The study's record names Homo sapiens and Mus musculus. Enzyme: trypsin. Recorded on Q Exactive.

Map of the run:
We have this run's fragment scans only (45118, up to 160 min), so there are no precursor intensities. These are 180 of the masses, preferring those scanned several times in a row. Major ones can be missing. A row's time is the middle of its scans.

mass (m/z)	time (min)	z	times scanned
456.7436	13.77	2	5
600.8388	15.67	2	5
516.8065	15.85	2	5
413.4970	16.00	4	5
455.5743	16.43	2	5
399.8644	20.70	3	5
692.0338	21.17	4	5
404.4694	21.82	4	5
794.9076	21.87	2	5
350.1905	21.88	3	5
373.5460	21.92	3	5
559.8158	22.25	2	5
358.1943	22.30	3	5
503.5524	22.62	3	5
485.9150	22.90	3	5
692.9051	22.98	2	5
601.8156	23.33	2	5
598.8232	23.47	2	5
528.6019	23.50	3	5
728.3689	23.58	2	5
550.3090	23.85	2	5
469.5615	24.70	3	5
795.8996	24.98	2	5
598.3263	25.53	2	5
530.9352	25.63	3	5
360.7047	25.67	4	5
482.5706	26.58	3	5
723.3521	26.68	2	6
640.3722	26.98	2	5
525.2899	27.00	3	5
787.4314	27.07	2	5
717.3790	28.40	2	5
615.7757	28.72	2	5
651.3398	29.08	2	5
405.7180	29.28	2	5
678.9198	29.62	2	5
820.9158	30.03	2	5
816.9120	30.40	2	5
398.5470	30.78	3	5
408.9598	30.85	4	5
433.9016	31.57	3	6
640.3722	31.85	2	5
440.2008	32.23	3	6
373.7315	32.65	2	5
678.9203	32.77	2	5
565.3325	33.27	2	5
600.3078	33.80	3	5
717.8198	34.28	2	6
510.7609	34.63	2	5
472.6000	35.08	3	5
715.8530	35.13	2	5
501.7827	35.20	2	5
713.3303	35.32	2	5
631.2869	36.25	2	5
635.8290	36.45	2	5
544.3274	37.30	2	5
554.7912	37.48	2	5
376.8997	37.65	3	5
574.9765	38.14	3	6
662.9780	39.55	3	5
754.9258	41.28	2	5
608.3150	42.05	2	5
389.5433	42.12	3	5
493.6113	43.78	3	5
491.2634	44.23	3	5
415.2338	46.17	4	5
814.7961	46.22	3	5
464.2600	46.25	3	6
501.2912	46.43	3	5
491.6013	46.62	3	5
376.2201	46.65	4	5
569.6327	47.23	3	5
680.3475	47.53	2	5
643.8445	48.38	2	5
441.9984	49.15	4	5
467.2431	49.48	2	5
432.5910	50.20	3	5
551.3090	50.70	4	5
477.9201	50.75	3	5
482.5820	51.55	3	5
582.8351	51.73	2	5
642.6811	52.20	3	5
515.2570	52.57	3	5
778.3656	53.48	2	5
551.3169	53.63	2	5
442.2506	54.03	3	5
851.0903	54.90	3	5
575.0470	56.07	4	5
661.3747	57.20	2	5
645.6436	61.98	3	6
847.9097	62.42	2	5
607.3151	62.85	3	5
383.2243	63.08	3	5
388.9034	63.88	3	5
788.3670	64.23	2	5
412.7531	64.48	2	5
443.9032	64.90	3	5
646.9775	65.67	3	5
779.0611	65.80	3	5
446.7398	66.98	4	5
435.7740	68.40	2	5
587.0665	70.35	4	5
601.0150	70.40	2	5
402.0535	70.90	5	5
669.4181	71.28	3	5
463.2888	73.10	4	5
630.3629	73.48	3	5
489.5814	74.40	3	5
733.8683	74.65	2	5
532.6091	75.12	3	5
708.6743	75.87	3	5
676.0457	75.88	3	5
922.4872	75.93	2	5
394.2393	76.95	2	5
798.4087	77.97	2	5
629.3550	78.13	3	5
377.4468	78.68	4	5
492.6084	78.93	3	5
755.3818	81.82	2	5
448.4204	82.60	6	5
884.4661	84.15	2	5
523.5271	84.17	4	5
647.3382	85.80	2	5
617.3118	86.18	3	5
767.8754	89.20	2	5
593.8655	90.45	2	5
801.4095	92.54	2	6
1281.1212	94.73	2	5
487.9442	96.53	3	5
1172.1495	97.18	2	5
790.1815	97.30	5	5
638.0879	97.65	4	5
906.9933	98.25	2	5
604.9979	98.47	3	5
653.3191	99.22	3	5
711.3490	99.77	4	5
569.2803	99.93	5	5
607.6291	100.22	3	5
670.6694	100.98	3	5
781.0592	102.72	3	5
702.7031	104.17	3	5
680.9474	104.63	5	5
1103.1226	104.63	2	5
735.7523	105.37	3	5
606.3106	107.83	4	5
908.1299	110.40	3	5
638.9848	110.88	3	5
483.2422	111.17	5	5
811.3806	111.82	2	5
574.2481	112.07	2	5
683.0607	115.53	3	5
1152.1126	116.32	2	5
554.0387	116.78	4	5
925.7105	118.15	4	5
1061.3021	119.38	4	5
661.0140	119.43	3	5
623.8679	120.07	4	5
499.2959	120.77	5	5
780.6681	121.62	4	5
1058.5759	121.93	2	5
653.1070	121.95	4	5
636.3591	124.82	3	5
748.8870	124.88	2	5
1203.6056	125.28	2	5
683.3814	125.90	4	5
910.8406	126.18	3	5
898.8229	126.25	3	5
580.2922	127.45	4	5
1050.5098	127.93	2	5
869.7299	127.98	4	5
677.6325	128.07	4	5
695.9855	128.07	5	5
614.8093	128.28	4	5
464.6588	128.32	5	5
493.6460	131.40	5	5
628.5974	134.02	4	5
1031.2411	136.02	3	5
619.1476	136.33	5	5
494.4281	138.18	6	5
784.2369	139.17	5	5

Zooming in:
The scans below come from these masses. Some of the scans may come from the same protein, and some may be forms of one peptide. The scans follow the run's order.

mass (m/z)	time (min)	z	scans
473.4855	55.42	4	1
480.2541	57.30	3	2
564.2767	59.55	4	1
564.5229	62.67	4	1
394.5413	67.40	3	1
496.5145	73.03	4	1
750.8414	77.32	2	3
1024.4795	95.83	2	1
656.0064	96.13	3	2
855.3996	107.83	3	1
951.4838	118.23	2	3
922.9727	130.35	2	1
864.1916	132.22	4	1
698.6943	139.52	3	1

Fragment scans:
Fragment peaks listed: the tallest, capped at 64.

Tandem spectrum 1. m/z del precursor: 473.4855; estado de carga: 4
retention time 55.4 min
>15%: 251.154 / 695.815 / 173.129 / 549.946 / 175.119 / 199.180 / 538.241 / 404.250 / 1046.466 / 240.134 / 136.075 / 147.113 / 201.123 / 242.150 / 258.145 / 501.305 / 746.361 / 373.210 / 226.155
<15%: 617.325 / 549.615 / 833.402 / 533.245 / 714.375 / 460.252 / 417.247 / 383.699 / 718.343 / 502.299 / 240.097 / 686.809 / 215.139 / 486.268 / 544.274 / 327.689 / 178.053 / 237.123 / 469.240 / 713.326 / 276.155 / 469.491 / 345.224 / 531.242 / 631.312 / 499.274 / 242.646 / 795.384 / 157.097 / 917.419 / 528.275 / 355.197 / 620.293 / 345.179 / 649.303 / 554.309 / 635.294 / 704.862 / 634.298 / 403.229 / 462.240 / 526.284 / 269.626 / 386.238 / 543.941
Fragment annotation: {"147.113": "y1+", "276.155": "y2+", "404.250": "y3+", "501.305": "y4+", "251.154": "y4++", "713.326": "b5+", "917.419": "b7+", "1046.466": "b8+", "695.815": "b11++", "258.145": "y2-H2O+", "386.238": "y3-H2O+", "242.150": "y4-H2O++", "242.646": "y4-NH3++", "686.809": "b11-H2O++", "237.123": "a2+", "345.179": "internal KTD", "355.197": "internal PKE", "136.075": "immonium Y"}
Best candidate: TYREYFGEKTDPKEK (prob. 99%)
Source protein: Large ribosomal subunit protein mL38 (MRPL38, Q96DV4)

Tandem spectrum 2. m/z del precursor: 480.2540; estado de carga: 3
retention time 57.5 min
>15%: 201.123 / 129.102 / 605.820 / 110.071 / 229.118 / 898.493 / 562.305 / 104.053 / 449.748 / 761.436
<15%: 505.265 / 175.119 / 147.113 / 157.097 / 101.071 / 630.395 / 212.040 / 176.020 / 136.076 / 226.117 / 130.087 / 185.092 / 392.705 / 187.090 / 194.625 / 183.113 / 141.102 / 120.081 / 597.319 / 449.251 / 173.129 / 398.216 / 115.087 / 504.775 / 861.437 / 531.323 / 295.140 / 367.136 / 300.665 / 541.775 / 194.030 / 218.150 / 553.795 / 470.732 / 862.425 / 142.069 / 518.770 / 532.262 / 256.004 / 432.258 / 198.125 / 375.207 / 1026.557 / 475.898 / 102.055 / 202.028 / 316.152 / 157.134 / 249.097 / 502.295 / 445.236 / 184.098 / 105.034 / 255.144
Fragment annotation: {"147.113": "y1+", "432.258": "y3+", "531.323": "y4+", "630.395": "y5+", "761.436": "y6+", "898.493": "y7+", "449.748": "y7++", "1026.557": "y8+", "562.305": "y9++", "375.207": "y9+++", "605.820": "y10++", "229.118": "b2+", "316.152": "b3+", "129.102": "y1-H2O+", "130.087": "y1-NH3+", "504.775": "y8-H2O++", "505.265": "y8-NH3++", "553.795": "y9-NH3++", "597.319": "y10-NH3++", "201.123": "a2+", "157.097": "internal SP-CO", "185.092": "internal SP", "198.125": "internal PQ-CO", "226.117": "internal PQ", "101.071": "immonium Q", "102.055": "immonium E", "104.053": "immonium M", "110.071": "immonium H"}
Best candidate: DLSPQHMVVREK (prob. 99%)
Source protein: Histidine--tRNA ligase, mitochondrial (HARS2, P49590)

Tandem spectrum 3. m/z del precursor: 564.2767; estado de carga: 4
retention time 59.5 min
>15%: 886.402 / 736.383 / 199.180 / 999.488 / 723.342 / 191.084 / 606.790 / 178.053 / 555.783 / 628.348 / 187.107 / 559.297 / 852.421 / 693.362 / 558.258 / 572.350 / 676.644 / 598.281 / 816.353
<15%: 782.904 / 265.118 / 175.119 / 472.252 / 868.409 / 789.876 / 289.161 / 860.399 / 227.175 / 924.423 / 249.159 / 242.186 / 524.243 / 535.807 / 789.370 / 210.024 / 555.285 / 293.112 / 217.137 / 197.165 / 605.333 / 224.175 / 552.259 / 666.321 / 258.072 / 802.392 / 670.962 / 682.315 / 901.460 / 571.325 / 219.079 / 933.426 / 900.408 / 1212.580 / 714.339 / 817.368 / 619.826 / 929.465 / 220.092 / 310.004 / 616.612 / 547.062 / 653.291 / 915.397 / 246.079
Fragment annotation: {"220.092": "y2+", "558.258": "y10++", "1212.580": "y11+", "606.790": "y11++", "789.370": "y14++", "868.409": "y16++", "676.644": "y18+++", "714.339": "y19+++", "227.175": "b2+", "598.281": "y11-NH3++", "924.423": "y17-NH3++", "199.180": "a2+", "789.876": "y14++ M+1"}
Best candidate: ILYEGTHLDPERKHNGSSSN (prob. 90%)
Source protein: Cytochrome c oxidase assembly protein COX20, mitochondrial (COX20, Q5RI15)

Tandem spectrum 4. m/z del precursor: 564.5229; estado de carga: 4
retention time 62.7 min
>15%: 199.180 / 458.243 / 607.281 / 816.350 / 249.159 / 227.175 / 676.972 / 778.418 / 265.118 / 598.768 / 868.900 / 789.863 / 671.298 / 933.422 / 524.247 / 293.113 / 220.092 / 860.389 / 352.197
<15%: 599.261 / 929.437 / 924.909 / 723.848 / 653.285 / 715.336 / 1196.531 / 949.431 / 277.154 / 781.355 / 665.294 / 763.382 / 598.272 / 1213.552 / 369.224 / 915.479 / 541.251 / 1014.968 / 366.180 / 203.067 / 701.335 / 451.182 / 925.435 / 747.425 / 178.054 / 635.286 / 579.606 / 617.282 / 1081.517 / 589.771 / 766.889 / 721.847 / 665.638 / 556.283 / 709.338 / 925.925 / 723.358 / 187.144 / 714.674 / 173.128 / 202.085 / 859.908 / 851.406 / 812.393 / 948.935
Compared with scan 3, this peptide measures about 0.98 Da heavier. The peaks in common include scan 3's b2+ and y2+. Moved by the same mass, divided by the ion's charge: scan 3's y11+ to 1213.552, y11++ to 607.281, y14++ to 789.863, y16++ to 868.900, y18+++ to 676.972.
Fragment annotation: {"220.092": "y2+", "451.182": "y5+", "1213.552": "y11+", "607.281": "y11++", "789.863": "y14++", "868.900": "y16++", "579.606": "y16+++", "933.422": "y17++", "1014.968": "y18++", "676.972": "y18+++", "714.674": "y19+++", "227.175": "b2+", "202.085": "y2-H2O+", "203.067": "y2-NH3+", "1196.531": "y11-NH3+", "598.272": "y11-H2O++", "598.768": "y11-NH3++", "781.355": "y14-NH3++", "859.908": "y16-H2O++", "860.389": "y16-NH3++", "924.909": "y17-NH3++", "199.180": "a2+", "249.159": "internal LY-CO", "265.118": "internal YE-CO", "277.154": "internal LY", "293.113": "internal YE", "352.197": "internal THL", "366.180": "internal HLD", "763.382": "internal PERKHN[Deamidated]"}
Best candidate: ILYEGTHLDPERKHN[Deamidated]GSSSN (prob. 80%)
Source protein: Cytochrome c oxidase assembly protein COX20, mitochondrial (COX20, Q5RI15), if the peptide is right

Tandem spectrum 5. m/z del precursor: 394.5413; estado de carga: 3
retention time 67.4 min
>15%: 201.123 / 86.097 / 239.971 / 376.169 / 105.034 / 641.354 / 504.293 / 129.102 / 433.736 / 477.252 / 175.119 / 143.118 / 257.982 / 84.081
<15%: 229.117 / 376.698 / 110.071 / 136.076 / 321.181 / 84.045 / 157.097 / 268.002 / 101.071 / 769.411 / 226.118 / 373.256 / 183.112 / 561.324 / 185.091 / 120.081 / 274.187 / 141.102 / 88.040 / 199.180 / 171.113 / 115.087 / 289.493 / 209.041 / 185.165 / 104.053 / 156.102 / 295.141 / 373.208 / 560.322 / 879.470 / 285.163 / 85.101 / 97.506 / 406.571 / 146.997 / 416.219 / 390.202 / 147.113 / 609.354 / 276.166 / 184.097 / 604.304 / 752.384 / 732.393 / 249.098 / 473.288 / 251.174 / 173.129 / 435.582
Against scan 2, this peptide measures about 257.14 Da lighter. Recurring here: that scan's b2+. Moved by the same mass: that scan's y3+ to 175.119 (y1+ here), y4+ to 274.187 (y2+ here), y5+ to 373.256 (y3+ here), y6+ to 504.293 (y4+ here), y7+ to 641.354 (y5+ here).
Fragment annotation: {"175.119": "y1+", "274.187": "y2+", "373.256": "y3+", "504.293": "y4+", "641.354": "y5+", "321.181": "y5++", "769.411": "y6+", "433.736": "y7++", "289.493": "y7+++", "477.252": "y8++", "229.117": "b2+", "752.384": "y6-NH3+", "376.698": "y6-NH3++", "88.040": "a1+", "201.123": "a2+", "157.097": "internal SP-CO", "185.091": "internal SP", "226.118": "internal PQ", "84.045": "immonium Q-NH3", "86.097": "immonium L/I", "101.071": "immonium Q", "104.053": "immonium M", "110.071": "immonium H"}
Best candidate: DLSPQHMVVR (prob. 99%)
Source protein: Histidine--tRNA ligase, mitochondrial (HARS2, P49590)

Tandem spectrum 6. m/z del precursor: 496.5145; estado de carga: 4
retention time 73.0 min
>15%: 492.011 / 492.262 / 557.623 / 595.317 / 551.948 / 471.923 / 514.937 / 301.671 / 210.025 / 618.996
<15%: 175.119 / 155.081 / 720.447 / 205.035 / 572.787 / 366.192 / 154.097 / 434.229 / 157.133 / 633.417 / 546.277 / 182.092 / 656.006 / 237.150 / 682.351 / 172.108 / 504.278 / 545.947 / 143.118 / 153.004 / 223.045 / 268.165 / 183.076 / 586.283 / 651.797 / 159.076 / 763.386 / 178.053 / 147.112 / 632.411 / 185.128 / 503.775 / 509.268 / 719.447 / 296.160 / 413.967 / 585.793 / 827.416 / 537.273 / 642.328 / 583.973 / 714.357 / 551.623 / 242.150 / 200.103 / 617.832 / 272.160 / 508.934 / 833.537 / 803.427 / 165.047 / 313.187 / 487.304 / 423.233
Fragment annotation: {"175.119": "y1+", "237.150": "y4++", "301.671": "y5++", "366.192": "y6++", "537.273": "y9++", "572.787": "y10++", "434.229": "y11+++", "471.923": "y12+++", "514.937": "y13+++", "557.623": "y14+++", "595.317": "y15+++", "618.996": "y16+++", "200.103": "b2+", "313.187": "b3+", "714.357": "y6-NH3+", "642.328": "y11-NH3++", "763.386": "y13-NH3++", "827.416": "y14-NH3++", "182.092": "b2-H2O+", "183.076": "b2-NH3+", "296.160": "b3-NH3+", "423.233": "b4-H2O+", "503.775": "b9-H2O++", "617.832": "b11-H2O++", "682.351": "b12-H2O++", "172.108": "a2+", "492.011": "precursor-H2O++++", "492.262": "precursor-NH3++++", "157.133": "internal AI-CO", "185.128": "internal AI", "242.150": "internal IQ"}
Best candidate: QAIQELRANVEEERAAR (prob. 99%)
Source protein: Large ribosomal subunit protein mL38 (MRPL38, Q96DV4)

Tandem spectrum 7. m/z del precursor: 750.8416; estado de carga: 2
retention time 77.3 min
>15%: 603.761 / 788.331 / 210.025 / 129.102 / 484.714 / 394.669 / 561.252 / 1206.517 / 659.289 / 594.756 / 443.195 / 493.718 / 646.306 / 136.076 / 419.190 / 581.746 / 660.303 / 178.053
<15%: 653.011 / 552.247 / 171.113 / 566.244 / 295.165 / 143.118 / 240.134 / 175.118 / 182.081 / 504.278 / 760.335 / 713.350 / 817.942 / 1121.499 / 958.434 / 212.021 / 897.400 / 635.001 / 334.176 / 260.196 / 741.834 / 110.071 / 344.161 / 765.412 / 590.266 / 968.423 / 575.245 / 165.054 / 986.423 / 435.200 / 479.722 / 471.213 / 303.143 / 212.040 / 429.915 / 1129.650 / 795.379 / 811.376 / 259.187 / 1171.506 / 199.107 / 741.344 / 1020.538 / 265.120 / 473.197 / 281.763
Fragment annotation: {"182.081": "y1+", "295.165": "y2+", "713.350": "y6+", "435.200": "b3+", "659.289": "b5+", "788.331": "b6+", "394.669": "b6++", "443.195": "b7++", "986.423": "b8+", "493.718": "b8++", "575.245": "b9++", "1206.517": "b10+", "603.761": "b10++", "660.303": "b11++", "334.176": "y3-H2O+", "303.143": "b2-NH3+", "968.423": "b8-H2O+", "484.714": "b8-H2O++", "566.244": "b9-H2O++", "594.756": "b10-H2O++", "760.335": "a6+", "958.434": "a8+", "741.834": "precursor-H2O++", "143.118": "internal GI-CO", "171.113": "internal GI", "199.107": "internal PT", "265.120": "internal TY", "419.190": "internal PTYG", "110.071": "immonium H", "136.076": "immonium Y"}
Best candidate: YRDSHEPTYGIY (prob. 99%)
Source protein: Large ribosomal subunit protein mL38 (MRPL38, Q96DV4)

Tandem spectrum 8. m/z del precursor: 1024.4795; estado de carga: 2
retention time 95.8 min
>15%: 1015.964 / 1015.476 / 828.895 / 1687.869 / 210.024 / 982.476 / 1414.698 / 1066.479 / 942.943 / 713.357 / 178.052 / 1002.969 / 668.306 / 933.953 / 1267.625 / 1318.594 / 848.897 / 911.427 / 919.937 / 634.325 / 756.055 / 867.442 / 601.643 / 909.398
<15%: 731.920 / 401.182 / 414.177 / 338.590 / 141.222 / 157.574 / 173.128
Against scan 7, the neutral mass is about 547.28 Da heavier. Shared peaks include that scan's y6+. Shifted by that mass, divided by the ion's charge: scan 7's b3+ to 982.476 (b7+ here), b6++ to 668.306 (b10++ here), b9++ to 848.897 (b13++ here), b11++ to 933.953 (b15++ here).
Fragment annotation: {"713.357": "y6+", "1066.479": "y9+", "828.895": "y13++", "942.943": "y15++", "867.442": "b6+", "982.476": "b7+", "668.306": "b10++", "848.897": "b13++", "933.953": "b15++", "1318.594": "b10-NH3+", "1015.476": "precursor-H2O++", "1015.964": "precursor-NH3++"}
Best candidate: YLDRYRDSHEPTYGIY (prob. 90%)
Source protein: Large ribosomal subunit protein mL38 (MRPL38, Q96DV4)

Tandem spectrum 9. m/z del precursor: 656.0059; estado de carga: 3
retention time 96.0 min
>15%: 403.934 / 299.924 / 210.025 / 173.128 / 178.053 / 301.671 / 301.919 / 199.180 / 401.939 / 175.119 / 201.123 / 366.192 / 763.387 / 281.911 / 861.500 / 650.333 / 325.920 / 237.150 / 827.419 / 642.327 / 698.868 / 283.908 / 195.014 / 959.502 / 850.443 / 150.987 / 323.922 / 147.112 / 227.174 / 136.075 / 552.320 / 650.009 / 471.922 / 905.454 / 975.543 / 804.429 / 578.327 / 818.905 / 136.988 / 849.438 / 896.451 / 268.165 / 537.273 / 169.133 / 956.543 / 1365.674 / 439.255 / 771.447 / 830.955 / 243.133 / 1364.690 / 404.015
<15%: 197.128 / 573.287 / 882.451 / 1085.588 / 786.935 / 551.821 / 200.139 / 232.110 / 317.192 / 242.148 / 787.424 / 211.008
Against scan 6, this peptide measures about 17.03 Da lighter. The peaks in common include that scan's y1+, y4++, y5++, y6++ and y9++.
Fragment annotation: {"175.119": "y1+", "317.192": "y3+", "237.150": "y4++", "301.671": "y5++", "366.192": "y6++", "959.502": "y8+", "537.273": "y9++", "1364.690": "b12+", "896.451": "b16++", "642.327": "y11-NH3++", "698.868": "y12-NH3++", "763.387": "y13-NH3++", "827.419": "y14-NH3++", "804.429": "b7-H2O+", "268.165": "a3+", "650.009": "precursor-H2O+++", "650.333": "precursor-NH3+++"}
Best candidate: [Gln->pyro-Glu]-QAIQELRANVEEERAAR (prob. 90%)
Source protein: Large ribosomal subunit protein mL38 (MRPL38, Q96DV4)

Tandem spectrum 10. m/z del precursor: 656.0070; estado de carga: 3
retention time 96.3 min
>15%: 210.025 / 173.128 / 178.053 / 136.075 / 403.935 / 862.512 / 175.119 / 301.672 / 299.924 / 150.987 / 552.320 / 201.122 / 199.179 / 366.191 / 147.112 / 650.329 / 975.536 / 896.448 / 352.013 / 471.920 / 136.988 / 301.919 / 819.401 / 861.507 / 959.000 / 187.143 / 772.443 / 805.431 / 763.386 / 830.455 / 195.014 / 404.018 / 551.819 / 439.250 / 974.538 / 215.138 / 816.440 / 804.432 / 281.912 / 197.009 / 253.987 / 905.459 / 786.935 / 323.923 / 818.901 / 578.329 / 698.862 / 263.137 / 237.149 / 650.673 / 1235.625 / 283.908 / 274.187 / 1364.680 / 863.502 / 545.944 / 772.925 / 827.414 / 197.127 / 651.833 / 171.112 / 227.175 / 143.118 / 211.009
Fragment annotation: {"175.119": "y1+", "237.149": "y4++", "301.672": "y5++", "366.191": "y6++", "698.862": "y12++", "763.386": "y13++", "827.414": "y14++", "1235.625": "b11+", "1364.680": "b12+", "896.448": "b16++", "818.901": "y14-NH3++", "650.329": "precursor-NH3+++", "819.401": "y14-NH3++ M+1"}
Best candidate: QAIQELRAN[Ammonia-loss]VEEERAAR (prob. 30%)
Source protein: Large ribosomal subunit protein mL38 (MRPL38, Q96DV4), if the peptide is right

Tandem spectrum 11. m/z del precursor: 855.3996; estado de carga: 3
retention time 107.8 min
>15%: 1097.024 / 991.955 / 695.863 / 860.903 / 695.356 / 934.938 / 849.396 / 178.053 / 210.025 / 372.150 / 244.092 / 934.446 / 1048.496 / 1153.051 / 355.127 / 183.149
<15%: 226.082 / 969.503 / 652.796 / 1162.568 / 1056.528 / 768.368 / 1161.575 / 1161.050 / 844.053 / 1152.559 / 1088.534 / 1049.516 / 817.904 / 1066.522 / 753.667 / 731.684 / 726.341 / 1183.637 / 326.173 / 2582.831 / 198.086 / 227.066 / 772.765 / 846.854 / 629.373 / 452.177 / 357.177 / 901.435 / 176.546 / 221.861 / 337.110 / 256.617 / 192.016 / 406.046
Fragment annotation: {"1162.568": "y10+", "695.356": "y12++", "860.903": "y15++", "934.446": "y16++", "991.955": "y17++", "1048.496": "y18++", "1097.024": "y19++", "731.684": "y19+++", "1161.050": "y20++", "244.092": "b2+", "372.150": "b3+", "226.082": "b2-H2O+", "227.066": "b2-NH3+", "355.127": "b3-NH3+", "452.177": "b4-NH3+", "849.396": "precursor-H2O+++", "326.173": "internal PID", "695.863": "y12++ M+1"}
Best candidate: QDQPIDFSEDARPSPCYQLAQR (prob. 90%)
Source protein: Large ribosomal subunit protein mL38 (MRPL38, Q96DV4)

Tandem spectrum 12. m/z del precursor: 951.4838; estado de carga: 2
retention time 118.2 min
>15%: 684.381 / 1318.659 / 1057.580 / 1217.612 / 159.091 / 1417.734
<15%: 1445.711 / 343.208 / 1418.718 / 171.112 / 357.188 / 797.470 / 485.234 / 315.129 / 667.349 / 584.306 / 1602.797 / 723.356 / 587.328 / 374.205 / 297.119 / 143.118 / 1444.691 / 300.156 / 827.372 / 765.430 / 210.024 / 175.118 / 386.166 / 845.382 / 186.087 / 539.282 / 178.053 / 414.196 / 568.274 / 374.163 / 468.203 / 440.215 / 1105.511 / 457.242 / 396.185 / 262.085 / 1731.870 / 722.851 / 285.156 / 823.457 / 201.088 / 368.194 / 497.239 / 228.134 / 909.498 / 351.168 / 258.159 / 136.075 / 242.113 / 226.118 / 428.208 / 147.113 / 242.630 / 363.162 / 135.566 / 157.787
Fragment annotation: {"175.118": "y1+", "343.208": "y3+", "587.328": "y5+", "684.381": "y6+", "797.470": "y7+", "1057.580": "y9+", "1217.612": "y10+", "1318.659": "y11+", "1417.734": "y12+", "1602.797": "y14+", "1731.870": "y15+", "171.112": "b2+", "300.156": "b3+", "485.234": "b5+", "584.306": "b6+", "845.382": "b8+", "1105.511": "b10+", "468.203": "b5-NH3+", "667.349": "b7-H2O+", "827.372": "b8-H2O+", "143.118": "a2+", "457.242": "a5+", "186.087": "internal GQ", "201.088": "internal AE", "228.134": "internal QV", "262.085": "internal TC[Carbamidomethyl]", "285.156": "internal GQV", "297.119": "internal EGQ-H2O", "315.129": "internal EGQ", "374.205": "internal PYL", "386.166": "internal AEGQ", "414.196": "internal EGQV", "136.075": "immonium Y"}
Best candidate: VAEGQVTC[Carbamidomethyl]PYLPPFPAR (prob. 99%)
Source protein: Large ribosomal subunit protein mL38 (MRPL38, Q96DV4)

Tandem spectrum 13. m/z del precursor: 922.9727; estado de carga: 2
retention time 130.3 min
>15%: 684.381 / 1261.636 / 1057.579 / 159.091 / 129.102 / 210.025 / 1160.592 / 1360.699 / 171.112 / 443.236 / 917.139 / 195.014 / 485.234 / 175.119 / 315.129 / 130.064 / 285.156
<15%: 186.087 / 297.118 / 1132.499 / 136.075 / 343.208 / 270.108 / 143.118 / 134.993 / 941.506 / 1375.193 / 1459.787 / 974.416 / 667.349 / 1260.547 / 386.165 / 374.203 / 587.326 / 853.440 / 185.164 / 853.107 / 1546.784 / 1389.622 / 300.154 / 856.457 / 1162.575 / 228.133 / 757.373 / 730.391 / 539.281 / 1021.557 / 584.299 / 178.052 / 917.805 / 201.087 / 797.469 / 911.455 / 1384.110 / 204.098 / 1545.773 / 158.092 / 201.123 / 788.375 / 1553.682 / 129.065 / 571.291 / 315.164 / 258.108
Compared with scan 12, the neutral mass is about 57.02 Da lighter. The peaks in common include that scan's b5+, b6+, y1+, y3+, y5+, y6+, y7+ and y9+. Moved by the same mass: that scan's y10+ to 1160.592, y11+ to 1261.636, y12+ to 1360.699, y14+ to 1545.773.
Fragment annotation: {"175.119": "y1+", "343.208": "y3+", "587.326": "y5+", "684.381": "y6+", "797.469": "y7+", "1057.579": "y9+", "1160.592": "y10+", "1261.636": "y11+", "1360.699": "y12+", "1545.773": "y14+", "171.112": "b2+", "300.154": "b3+", "485.234": "b5+", "584.299": "b6+", "158.092": "y1-NH3+", "667.349": "b7-H2O+", "143.118": "a2+", "186.087": "internal GQ", "201.087": "internal AE", "201.123": "internal VT", "228.133": "internal QV", "258.108": "internal AEG", "285.156": "internal GQV", "297.118": "internal EGQ-H2O", "315.129": "internal EGQ", "374.203": "internal PYL", "386.165": "internal AEGQ", "136.075": "immonium Y", "1546.784": "y14+ M+1"}
Best candidate: VAEGQVTCPYLPPFPAR (prob. 99%)
Source protein: Large ribosomal subunit protein mL38 (MRPL38, Q96DV4)

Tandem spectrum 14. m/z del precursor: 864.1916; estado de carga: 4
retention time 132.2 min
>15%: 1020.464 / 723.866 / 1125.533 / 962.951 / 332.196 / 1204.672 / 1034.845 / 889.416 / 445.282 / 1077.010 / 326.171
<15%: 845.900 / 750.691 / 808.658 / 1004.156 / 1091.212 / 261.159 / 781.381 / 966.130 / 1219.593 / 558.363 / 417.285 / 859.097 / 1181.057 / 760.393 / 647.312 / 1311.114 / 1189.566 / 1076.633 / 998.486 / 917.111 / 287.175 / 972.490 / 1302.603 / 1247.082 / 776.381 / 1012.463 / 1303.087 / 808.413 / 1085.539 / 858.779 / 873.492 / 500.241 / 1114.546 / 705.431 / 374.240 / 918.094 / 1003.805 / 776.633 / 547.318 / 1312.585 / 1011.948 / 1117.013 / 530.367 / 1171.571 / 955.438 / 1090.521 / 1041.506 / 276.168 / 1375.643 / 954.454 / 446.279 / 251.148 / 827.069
Fragment annotation: {"1219.593": "y10+", "723.866": "y12++", "781.381": "y13++", "845.900": "y14++", "889.416": "y15++", "962.951": "y16++", "1020.464": "y17++", "1077.010": "y18++", "1125.533": "y19++", "750.691": "y19+++", "1189.566": "y20++", "1247.082": "y21++", "1311.114": "y22++", "917.111": "y23+++", "966.130": "y24+++", "1003.805": "y25+++", "1041.506": "y26+++", "1090.521": "y27+++", "332.196": "b3+", "445.282": "b4+", "558.363": "b5+", "705.431": "b6+", "1204.672": "b10+", "954.454": "y16-NH3++", "1011.948": "y17-NH3++", "1117.013": "y19-NH3++", "1181.057": "y20-NH3++", "1302.603": "y22-NH3++", "417.285": "a4+", "530.367": "a5+", "261.159": "internal FL", "276.168": "internal FK", "326.171": "internal PID"}
Best candidate: LAFLLFKQDQPIDFSEDARPSPC[Carbamidomethyl]YQLAQR (prob. 99%)
Source protein: Large ribosomal subunit protein mL38 (MRPL38, Q96DV4)

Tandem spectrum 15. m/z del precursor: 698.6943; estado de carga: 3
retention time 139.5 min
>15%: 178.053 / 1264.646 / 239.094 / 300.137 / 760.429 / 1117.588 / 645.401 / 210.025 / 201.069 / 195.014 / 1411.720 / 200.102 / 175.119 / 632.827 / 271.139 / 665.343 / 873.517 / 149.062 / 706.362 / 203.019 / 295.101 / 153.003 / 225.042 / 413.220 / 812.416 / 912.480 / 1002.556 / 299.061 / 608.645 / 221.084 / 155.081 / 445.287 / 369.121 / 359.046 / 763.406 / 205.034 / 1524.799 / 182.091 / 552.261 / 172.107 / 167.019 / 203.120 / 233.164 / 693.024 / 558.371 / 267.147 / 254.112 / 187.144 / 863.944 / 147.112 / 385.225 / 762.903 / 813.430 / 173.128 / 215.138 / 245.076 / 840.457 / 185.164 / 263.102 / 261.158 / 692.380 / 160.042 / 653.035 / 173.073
Fragment annotation: {"175.119": "y1+", "445.287": "y4+", "558.371": "y5+", "645.401": "y6+", "760.429": "y7+", "873.517": "y8+", "1002.556": "y9+", "1117.588": "y10+", "1264.646": "y11+", "632.827": "y11++", "1411.720": "y12+", "706.362": "y12++", "1524.799": "y13+", "762.903": "y13++", "863.944": "y15++", "912.480": "y16++", "608.645": "y16+++", "200.102": "b2+", "271.139": "b3+", "182.091": "b2-H2O+", "254.112": "b3-NH3+", "552.261": "b6-H2O+", "665.343": "b7-H2O+", "812.416": "b8-H2O+", "172.107": "a2+", "693.024": "precursor-NH3+++", "173.073": "internal PC-CO", "201.069": "internal PC", "233.164": "internal LF-CO", "245.076": "internal DE", "261.158": "internal LF", "263.102": "internal FD", "300.137": "internal PCV", "413.220": "internal PCVL", "763.406": "y13++ M+1"}
Best candidate: QAAPCVLFFDELDSIAKAR (prob. 99%)
Source protein: Transitional endoplasmic reticulum ATPase (VCP, P55072)

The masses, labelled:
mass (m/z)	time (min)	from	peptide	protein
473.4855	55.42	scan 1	TYREYFGEKTDPKEK	MRPL38
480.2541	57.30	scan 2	DLSPQHMVVREK	HARS2
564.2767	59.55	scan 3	ILYEGTHLDPERKHNGSSSN	COX20
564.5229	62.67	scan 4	ILYEGTHLDPERKHN[Deamidated]GSSSN (uncertain)	COX20, if the peptide is right
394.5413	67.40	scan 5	DLSPQHMVVR	HARS2
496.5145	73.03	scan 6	QAIQELRANVEEERAAR	MRPL38
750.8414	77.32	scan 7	YRDSHEPTYGIY	MRPL38
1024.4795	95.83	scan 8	YLDRYRDSHEPTYGIY	MRPL38
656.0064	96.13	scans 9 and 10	[Gln->pyro-Glu]-QAIQELRANVEEERAAR	MRPL38
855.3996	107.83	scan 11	QDQPIDFSEDARPSPCYQLAQR	MRPL38
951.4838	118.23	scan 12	VAEGQVTC[Carbamidomethyl]PYLPPFPAR	MRPL38
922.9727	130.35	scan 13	VAEGQVTCPYLPPFPAR	MRPL38
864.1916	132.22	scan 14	LAFLLFKQDQPIDFSEDARPSPC[Carbamidomethyl]YQLAQR	MRPL38
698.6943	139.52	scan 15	QAAPCVLFFDELDSIAKAR	VCP

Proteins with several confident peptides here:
- Scans 1, 6, 7, 8, 9, 11, 12, 13 and 14: 7 peptides of Large ribosomal subunit protein mL38 (MRPL38, Q96DV4). These scans cover residues 73-87, 108-124, 245-261, 268-296 and 365-380 of its 380 residues. Scan 10 may belong here too.
- Scans 2 and 5: 2 peptides of Histidine--tRNA ligase, mitochondrial (HARS2, P49590). These scans cover residues 65-76 of its 506 residues.